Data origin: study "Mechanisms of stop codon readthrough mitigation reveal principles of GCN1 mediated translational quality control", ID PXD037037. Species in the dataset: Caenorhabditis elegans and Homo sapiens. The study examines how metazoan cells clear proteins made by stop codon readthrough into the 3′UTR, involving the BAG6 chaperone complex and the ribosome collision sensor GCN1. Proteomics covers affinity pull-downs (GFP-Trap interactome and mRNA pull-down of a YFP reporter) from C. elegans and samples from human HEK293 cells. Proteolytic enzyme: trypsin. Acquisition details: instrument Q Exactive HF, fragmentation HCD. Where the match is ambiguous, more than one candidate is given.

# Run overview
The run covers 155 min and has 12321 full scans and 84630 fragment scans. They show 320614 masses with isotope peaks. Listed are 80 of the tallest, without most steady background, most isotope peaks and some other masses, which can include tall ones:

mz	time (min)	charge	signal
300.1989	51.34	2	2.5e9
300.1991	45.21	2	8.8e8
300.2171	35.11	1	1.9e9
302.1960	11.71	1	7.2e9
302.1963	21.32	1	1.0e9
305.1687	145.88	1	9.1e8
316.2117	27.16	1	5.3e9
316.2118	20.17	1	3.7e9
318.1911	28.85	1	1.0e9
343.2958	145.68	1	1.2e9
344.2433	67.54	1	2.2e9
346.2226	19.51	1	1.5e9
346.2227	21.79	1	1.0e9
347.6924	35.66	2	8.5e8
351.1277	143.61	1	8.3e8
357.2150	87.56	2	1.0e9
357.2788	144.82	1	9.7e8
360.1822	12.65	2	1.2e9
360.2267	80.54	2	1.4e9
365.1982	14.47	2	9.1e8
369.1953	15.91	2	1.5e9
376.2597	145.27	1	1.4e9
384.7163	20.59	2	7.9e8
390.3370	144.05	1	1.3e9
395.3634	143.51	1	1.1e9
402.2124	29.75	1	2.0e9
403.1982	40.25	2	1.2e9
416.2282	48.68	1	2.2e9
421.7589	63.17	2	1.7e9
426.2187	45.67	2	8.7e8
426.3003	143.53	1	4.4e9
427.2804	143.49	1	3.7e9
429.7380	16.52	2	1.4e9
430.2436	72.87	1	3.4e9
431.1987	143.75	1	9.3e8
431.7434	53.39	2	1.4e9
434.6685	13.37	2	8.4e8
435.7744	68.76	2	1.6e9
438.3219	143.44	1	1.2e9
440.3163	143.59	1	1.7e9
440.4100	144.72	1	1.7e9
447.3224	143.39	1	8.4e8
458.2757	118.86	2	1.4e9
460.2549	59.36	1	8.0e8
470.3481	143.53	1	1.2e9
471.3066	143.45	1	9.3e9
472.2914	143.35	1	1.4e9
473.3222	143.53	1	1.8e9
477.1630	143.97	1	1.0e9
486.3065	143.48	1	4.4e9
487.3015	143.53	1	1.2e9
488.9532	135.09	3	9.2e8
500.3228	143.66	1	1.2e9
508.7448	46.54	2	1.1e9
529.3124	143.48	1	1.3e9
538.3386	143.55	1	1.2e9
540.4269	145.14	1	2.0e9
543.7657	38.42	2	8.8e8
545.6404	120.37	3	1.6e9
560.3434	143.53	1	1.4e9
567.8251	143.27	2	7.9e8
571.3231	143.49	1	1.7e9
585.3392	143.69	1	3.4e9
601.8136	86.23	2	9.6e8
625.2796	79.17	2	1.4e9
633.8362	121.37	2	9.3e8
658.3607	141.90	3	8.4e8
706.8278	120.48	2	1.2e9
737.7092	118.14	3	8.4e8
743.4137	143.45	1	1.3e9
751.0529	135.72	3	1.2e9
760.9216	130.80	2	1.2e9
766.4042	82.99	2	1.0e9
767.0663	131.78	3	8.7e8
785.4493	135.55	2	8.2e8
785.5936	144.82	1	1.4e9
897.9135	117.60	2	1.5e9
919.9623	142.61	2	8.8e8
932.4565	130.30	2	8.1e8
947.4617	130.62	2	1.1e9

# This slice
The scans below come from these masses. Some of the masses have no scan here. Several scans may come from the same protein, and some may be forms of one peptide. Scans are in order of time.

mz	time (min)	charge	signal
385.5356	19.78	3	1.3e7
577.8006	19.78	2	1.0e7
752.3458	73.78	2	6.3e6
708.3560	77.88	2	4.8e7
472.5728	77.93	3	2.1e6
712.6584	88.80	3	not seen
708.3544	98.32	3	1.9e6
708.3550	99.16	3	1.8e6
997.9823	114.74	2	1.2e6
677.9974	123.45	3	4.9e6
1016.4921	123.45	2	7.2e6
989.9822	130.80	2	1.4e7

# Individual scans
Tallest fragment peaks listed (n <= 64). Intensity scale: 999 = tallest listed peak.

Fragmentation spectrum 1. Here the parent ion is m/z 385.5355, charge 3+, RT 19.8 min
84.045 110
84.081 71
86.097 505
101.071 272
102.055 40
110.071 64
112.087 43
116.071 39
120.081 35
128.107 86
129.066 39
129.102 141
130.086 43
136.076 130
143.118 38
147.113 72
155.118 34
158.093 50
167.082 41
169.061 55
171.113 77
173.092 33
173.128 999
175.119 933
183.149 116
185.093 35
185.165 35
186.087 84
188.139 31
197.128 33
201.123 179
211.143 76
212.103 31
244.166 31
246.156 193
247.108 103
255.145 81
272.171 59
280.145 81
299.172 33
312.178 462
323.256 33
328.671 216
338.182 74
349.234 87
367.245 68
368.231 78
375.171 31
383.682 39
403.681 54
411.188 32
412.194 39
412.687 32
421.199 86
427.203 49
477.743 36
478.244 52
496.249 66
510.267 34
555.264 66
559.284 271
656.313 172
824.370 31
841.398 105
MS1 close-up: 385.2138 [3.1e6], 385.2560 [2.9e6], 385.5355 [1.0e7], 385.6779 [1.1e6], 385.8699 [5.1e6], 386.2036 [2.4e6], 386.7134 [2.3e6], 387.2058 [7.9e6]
Assignments: 175.119 is y1 +R; 312.178 is y2 +H; 427.203 is y3 +D; 555.264 is y4 +Q; 656.313 is y5 +T; 841.398 is y7 +GQ; 421.199 is y7++; 477.743 is y8++ +L; 201.123 is b2 +TV; 158.093 is y1-NH3; 383.682 is y6-H2O++; 824.370 is y7-NH3; 412.194 is y7-H2O++; 412.687 is y7-NH3++; 173.128 is a2; 143.118 is internal-LG-CO; 171.113 is internal-LG; 186.087 is internal-GQ; 299.172 is internal-LGQ; 84.045 is imm Q-NH3; 86.097 is imm L/I; 101.071 is imm Q; 110.071 is imm H; 112.087 is imm R-NH3
Assignment: TVLGQTQDHR, 99%

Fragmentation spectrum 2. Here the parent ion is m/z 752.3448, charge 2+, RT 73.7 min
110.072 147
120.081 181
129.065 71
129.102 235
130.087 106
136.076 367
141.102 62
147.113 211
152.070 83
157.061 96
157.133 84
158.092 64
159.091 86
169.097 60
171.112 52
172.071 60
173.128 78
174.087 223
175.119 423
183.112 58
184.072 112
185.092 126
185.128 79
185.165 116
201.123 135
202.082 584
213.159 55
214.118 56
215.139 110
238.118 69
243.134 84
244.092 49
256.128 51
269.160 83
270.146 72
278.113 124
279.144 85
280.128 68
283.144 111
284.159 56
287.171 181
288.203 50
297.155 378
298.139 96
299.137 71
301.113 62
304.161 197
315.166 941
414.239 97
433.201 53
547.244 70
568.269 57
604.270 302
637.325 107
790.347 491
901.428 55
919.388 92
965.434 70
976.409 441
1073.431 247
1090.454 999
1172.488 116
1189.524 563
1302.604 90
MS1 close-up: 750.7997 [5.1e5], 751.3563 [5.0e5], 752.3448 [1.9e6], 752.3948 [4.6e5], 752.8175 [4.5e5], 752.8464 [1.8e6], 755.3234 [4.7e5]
Assignments: 175.119 is y1 +R; 304.161 is y2 +E; 433.201 is y3 +E; 547.244 is y4 +N; 604.270 is y5 +G; 790.347 is y6 +W; 919.388 is y7 +E; 976.409 is y8 +G; 1090.454 is y9 +N; 1189.524 is y10 +V; 1302.604 is y11 +L; 202.082 is b2 +NS; 315.166 is b3 +L; 414.239 is b4 +V; 158.092 is y1-NH3; 1073.431 is y9-NH3; 1172.488 is y10-NH3; 184.072 is b2-H2O; 297.155 is b3-H2O; 298.139 is b3-NH3; 568.269 is b6-NH3; 174.087 is a2; 287.171 is a3; 172.071 is internal-NG; 173.128 is internal-SL-CO; 183.112 is internal-SL-H2O; 185.165 is internal-LV-CO; 201.123 is internal-SL; 213.159 is internal-LV; 214.118 is internal-VN; 244.092 is internal-NE; 301.113 is internal-NGE; 159.091 is imm W
Assignment: NSLVNGEWGNEER, 99%

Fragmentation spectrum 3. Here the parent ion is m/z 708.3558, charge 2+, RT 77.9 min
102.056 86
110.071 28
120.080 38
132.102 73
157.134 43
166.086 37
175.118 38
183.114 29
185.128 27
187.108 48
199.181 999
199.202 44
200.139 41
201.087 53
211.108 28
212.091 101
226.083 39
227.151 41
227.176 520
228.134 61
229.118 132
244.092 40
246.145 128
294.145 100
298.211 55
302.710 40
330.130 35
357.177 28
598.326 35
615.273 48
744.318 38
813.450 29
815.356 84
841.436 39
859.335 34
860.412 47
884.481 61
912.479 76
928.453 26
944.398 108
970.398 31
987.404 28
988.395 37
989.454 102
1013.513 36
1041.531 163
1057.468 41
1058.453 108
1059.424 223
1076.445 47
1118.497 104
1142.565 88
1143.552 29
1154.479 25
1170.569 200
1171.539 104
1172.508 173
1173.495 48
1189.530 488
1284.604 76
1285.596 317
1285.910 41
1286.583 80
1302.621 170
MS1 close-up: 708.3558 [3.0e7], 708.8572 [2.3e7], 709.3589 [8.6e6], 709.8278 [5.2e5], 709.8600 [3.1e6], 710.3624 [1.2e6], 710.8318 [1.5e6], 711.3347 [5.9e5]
Assignments: 132.102 is y1 +L; 246.145 is y2 +N; 860.412 is y7; 989.454 is y8 +E; 1118.497 is y9 +E; 1189.530 is y10 +A; 1302.621 is y11 +L; 227.176 is b2 +IL; 298.211 is b3 +A; 841.436 is b7; 912.479 is b8 +A; 1041.531 is b9 +E; 1170.569 is b10 +E; 1284.604 is b11 +N; 228.134 is y2-H2O; 229.118 is y2-NH3; 357.177 is y3-H2O; 1171.539 is y10-H2O; 1172.508 is y10-NH3; 1285.596 is y11-NH3; 199.181 is a2; 813.450 is a7; 884.481 is a8; 1142.565 is a10; 157.134 is internal-LA-CO; 185.128 is internal-LA; 201.087 is internal-AE; 226.083 is internal-EN-H2O; 244.092 is internal-EN; 330.130 is internal-AEE; 102.056 is imm E
Assignment: ILAEEREAEENL, 99%

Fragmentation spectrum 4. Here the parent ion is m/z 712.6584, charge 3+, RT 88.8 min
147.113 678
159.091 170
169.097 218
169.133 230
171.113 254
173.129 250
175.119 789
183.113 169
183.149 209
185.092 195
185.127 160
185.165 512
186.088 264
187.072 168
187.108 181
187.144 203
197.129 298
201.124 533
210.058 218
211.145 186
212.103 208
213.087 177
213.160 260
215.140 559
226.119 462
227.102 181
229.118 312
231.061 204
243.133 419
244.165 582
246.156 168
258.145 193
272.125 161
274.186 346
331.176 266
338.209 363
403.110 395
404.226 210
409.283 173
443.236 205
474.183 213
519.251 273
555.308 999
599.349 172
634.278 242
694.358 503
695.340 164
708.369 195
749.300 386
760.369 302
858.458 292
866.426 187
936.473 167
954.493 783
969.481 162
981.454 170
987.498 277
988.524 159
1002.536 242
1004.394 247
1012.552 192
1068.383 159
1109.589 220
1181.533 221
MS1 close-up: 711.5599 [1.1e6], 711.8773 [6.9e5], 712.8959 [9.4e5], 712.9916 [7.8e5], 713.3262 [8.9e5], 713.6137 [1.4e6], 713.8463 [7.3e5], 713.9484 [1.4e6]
Assignments: 175.119 is y1 +R; 246.156 is y2 +A; 404.226 is y4 +SA; 519.251 is y5 +D; 634.278 is y6 +D; 749.300 is y7 +D; 1068.383 is y10 +GDM(ox); 954.493 is b8; 1004.394 is y10-CH4SO; 708.369 is b6-H2O; 936.473 is b8-H2O
Assignment: EETRPLIDIGDM(ox)DDDSAAR isolated at M+1, 90%

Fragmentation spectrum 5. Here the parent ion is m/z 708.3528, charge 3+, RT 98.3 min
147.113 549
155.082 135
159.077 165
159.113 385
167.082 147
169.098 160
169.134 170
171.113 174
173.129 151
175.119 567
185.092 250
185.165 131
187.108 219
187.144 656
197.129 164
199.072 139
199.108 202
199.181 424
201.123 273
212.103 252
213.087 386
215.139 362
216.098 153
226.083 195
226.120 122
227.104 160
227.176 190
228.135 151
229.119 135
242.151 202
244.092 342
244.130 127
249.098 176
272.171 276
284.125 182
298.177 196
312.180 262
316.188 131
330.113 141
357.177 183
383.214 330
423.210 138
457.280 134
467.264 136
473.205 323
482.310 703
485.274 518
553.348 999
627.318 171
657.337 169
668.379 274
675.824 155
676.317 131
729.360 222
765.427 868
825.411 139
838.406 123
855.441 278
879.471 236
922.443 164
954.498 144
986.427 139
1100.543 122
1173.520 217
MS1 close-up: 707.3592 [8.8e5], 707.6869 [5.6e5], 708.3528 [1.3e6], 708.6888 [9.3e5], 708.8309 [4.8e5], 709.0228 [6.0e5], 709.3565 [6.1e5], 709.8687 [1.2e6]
Assignments: 175.119 is y1 +R; 272.171 is y2 +P; 482.310 is y4 +PL; 553.348 is y5 +A; 668.379 is y6 +D; 765.427 is y7 +P; 383.214 is y7++; 879.471 is y8 +N; 627.318 is y17+++; 244.130 is b2 +KD; 485.274 is b4 +QI; 729.360 is b6 +PM(ox); 226.120 is b2-H2O; 227.104 is b2-NH3; 467.264 is b4-H2O; 825.411 is b7-NH3; 457.280 is a4; 284.125 is internal-PDA; 357.177 is internal-DQI; 473.205 is internal-PM(ox)LD
Assignment: KDQIPM(ox)LDTGENPDAPLPR, 99%

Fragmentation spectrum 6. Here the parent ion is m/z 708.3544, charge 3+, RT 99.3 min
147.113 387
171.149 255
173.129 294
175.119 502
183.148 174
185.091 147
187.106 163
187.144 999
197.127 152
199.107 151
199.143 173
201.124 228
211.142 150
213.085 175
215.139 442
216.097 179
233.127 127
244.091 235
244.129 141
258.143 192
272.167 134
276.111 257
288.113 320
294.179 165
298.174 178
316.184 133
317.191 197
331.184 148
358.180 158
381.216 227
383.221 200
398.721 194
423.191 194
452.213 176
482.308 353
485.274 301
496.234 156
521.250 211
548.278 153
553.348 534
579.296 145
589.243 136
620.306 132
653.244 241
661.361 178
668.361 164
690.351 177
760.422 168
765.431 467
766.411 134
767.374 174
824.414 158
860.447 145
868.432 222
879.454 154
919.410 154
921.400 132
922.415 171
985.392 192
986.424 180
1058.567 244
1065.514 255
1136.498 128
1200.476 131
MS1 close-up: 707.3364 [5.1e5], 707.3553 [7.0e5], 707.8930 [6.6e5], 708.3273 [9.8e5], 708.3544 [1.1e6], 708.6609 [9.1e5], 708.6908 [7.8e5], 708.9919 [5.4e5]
Same precursor as scan 5. Recurring here: that scan's b4, y1, y2, y4, y5, y7, y7++ and y8.
Assignments: 175.119 is y1 +R; 272.167 is y2 +P; 482.308 is y4 +PL; 553.348 is y5 +A; 668.361 is y6 +D; 765.431 is y7 +P; 383.221 is y7++; 879.454 is y8 +N; 1065.514 is y10 +GE; 244.129 is b2 +KD; 485.274 is b4 +QI; 521.250 is b9-NH3++; 358.180 is internal-IPM(ox)
Assignment: KDQIPM(ox)LDTGENPDAPLPR, 99%

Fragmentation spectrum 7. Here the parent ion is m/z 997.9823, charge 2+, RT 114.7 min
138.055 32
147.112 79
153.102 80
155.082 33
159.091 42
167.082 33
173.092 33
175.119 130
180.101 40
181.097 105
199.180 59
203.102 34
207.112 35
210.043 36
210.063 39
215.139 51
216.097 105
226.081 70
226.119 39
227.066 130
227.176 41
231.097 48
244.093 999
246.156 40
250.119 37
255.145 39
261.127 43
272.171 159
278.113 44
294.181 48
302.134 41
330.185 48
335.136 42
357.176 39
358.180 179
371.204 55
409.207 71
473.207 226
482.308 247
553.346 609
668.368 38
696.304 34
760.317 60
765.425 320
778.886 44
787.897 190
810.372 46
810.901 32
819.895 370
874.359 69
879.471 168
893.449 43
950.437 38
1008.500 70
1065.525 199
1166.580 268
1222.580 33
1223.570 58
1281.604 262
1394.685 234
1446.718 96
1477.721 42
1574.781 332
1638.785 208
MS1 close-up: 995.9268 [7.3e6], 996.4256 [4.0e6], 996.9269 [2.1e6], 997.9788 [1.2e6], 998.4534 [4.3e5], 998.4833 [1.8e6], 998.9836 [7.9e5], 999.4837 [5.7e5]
Compared with scan 5, this peptide measures about 128.09 Da lighter. Recurring here: scan 5's y1, y2, y4, y5, y6, y7 and y8.
Assignments: 175.119 is y1 +R; 272.171 is y2 +P; 482.308 is y4 +PL; 553.346 is y5 +A; 668.368 is y6 +D; 765.425 is y7 +P; 879.471 is y8 +N; 1008.500 is y9 +E; 1065.525 is y10 +G; 1166.580 is y11 +T; 1281.604 is y12 +D; 1394.685 is y13 +L; 1638.785 is y15 +PM(ox); 819.895 is y15++; 244.093 is b2 +DQ; 357.176 is b3 +I; 255.145 is y2-NH3; 1477.721 is y14-CH4SO; 1574.781 is y15-CH4SO; 787.897 is y15-CH4SO++; 226.081 is b2-H2O; 227.066 is b2-NH3; 216.097 is a2; 261.127 is internal-M(ox)L; 358.180 is internal-IPM(ox); 473.207 is internal-PM(ox)LD
Assignment: DQIPM(ox)LDTGENPDAPLPR, 99%

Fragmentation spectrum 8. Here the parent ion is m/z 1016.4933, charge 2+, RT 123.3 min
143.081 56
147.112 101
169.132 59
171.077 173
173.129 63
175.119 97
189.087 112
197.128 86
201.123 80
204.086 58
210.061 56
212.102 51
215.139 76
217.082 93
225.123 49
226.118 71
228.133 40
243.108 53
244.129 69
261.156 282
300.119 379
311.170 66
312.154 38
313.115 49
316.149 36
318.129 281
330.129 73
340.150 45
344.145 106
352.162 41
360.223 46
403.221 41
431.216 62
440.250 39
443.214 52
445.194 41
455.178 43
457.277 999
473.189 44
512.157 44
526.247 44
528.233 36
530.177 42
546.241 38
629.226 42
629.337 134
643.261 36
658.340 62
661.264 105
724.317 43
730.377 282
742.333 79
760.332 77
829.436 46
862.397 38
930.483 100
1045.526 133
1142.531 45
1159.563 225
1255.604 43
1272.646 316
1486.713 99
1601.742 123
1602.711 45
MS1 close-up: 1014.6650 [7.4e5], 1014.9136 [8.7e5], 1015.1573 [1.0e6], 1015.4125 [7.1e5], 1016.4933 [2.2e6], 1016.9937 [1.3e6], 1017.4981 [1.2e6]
Assignments: 147.112 is y1 +K; 261.156 is y2 +N; 360.223 is y3 +V; 457.277 is y4 +P; 629.337 is y6 +GD; 730.377 is y7 +T; 829.436 is y8 +V; 930.483 is y9 +T; 1045.526 is y10 +D; 1159.563 is y11 +N; 1272.646 is y12 +L; 1486.713 is y14 +DV; 1601.742 is y15 +D; 189.087 is b2 +TS; 318.129 is b3 +E; 431.216 is b4 +I; 546.241 is b5 +D; 661.264 is b6 +D; 760.332 is b7 +V; 244.129 is y2-NH3; 440.250 is y4-NH3; 1142.531 is y11-NH3; 1255.604 is y12-NH3; 171.077 is b2-H2O; 300.119 is b3-H2O; 528.233 is b5-H2O; 643.261 is b6-H2O; 742.333 is b7-H2O; 403.221 is a4; 169.132 is internal-PV-CO; 173.129 is internal-TV-CO; 197.128 is internal-PV; 201.123 is internal-TV; 217.082 is internal-SE; 228.133 is internal-LN; 311.170 is internal-PVN; 312.154 is internal-DPV; 316.149 is internal-DTV; 330.129 is internal-DDV; 344.145 is internal-IDD; 443.214 is internal-IDDV; 445.194 is internal-SEID; 473.189 is internal-EIDD
Assignment: TSEIDDVLNDTVTGDPVNK, 99%

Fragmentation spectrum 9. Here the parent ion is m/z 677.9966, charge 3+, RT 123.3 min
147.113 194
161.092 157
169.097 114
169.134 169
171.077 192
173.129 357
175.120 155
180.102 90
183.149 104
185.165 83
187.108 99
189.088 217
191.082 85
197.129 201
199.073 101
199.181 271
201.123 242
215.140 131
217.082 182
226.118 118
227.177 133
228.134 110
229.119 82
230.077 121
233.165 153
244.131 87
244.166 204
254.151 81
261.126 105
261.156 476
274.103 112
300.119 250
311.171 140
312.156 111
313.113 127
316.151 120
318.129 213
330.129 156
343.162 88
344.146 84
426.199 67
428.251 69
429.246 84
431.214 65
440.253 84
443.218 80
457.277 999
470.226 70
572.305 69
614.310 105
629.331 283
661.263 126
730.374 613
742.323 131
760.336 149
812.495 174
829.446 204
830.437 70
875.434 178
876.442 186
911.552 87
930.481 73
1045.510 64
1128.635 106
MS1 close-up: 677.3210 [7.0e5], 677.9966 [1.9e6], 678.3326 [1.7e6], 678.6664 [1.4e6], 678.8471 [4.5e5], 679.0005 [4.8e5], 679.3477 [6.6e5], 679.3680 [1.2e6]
The same neutral mass as scan 8, at another charge and at about the same time. Recurring here: scan 8's y1, y2, y4, y6, y7, y8, y9 and y10.
Assignments: 147.113 is y1 +K; 261.156 is y2 +N; 457.277 is y4 +PV; 572.305 is y5 +D; 629.331 is y6 +G; 730.374 is y7 +T; 829.446 is y8 +V; 930.481 is y9 +T; 1045.510 is y10 +D; 189.088 is b2 +TS; 318.129 is b3 +E; 431.214 is b4 +I; 661.263 is b6 +DD; 760.336 is b7 +V; 244.131 is y2-NH3; 440.253 is y4-NH3; 171.077 is b2-H2O; 300.119 is b3-H2O; 742.323 is b7-H2O; 161.092 is a2; 169.134 is internal-PV-CO; 173.129 is internal-TV-CO; 197.129 is internal-PV; 199.073 is internal-SE-H2O; 201.123 is internal-TV; 217.082 is internal-SE; 228.134 is internal-LN; 229.119 is internal-ID; 230.077 is internal-ND; 274.103 is internal-TGD; 311.171 is internal-PVN; 312.156 is internal-DPV; 316.151 is internal-DTV; 330.129 is internal-DDV; 343.162 is internal-LND; 344.146 is internal-IDD; 426.199 is internal-DPVN
Assignment: TSEIDDVLNDTVTGDPVNK, 99%

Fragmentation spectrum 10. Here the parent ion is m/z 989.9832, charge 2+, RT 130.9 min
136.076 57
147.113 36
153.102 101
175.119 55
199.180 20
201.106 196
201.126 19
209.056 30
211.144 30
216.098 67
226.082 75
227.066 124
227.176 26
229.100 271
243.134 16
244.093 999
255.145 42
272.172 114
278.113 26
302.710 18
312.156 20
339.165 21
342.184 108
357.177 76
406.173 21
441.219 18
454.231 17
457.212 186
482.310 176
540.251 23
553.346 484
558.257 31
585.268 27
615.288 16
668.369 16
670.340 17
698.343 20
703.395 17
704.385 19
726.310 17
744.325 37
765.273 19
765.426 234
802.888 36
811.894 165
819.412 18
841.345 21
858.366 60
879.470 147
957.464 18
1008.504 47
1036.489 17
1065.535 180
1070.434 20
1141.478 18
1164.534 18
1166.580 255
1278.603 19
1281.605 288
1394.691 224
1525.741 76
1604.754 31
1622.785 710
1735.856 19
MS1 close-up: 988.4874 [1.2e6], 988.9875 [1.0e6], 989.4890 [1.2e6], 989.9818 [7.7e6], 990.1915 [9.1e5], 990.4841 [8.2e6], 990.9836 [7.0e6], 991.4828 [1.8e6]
Relative to scan 7, the neutral mass is about 16.00 Da lighter. The peaks in common include that scan's y6, y7, y8, y9, y10, y11, y12 and y13. Shifted by that mass, divided by the ion's charge: scan 7's y15 to 1622.785, y15++ to 811.894.
Assignments: 175.119 is y1 +R; 272.172 is y2 +P; 482.310 is y4 +PL; 553.346 is y5 +A; 668.369 is y6 +D; 765.426 is y7 +P; 879.470 is y8 +N; 1008.504 is y9 +E; 1065.535 is y10 +G; 1166.580 is y11 +T; 1281.605 is y12 +D; 1394.691 is y13 +L; 1525.741 is y14 +M; 1622.785 is y15 +P; 811.894 is y15++; 1735.856 is y16 +I; 244.093 is b2 +DQ; 357.177 is b3 +I; 454.231 is b4 +P; 585.268 is b5 +M; 255.145 is y2-NH3; 802.888 is y15-H2O++; 226.082 is b2-H2O; 227.066 is b2-NH3; 339.165 is b3-H2O; 216.098 is a2; 201.106 is internal-PM-CO; 211.144 is internal-IP; 229.100 is internal-PM; 342.184 is internal-IPM; 457.212 is internal-PMLD; 558.257 is internal-PMLDT
Assignment: DQIPMLDTGENPDAPLPR, 99%

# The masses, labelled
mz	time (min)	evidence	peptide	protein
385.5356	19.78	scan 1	TVLGQTQDHR	unc-32
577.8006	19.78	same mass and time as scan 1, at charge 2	TVLGQTQDHR	unc-32
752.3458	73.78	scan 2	NSLVNGEWGNEER	lec-3
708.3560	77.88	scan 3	ILAEEREAEENL	unc-32
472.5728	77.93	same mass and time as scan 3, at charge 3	ILAEEREAEENL	unc-32
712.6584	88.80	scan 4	EETRPLIDIGDM(ox)DDDSAAR isolated at M+1	unc-32
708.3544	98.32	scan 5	KDQIPM(ox)LDTGENPDAPLPR	unc-32
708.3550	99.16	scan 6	KDQIPM(ox)LDTGENPDAPLPR	unc-32
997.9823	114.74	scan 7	DQIPM(ox)LDTGENPDAPLPR	unc-32
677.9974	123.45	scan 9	TSEIDDVLNDTVTGDPVNK	unc-32
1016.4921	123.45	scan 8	TSEIDDVLNDTVTGDPVNK	unc-32
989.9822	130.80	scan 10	DQIPMLDTGENPDAPLPR	unc-32

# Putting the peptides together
- Scans 1, 3, 4, 5, 6, 7, 8, 9 and 10: 6 peptides of V-type proton ATPase 116 kDa subunit a 1 (unc-32, P30628). These scans cover residues 86-104, 176-194, 235-253, 306-315 and 894-905 of its 905 residues.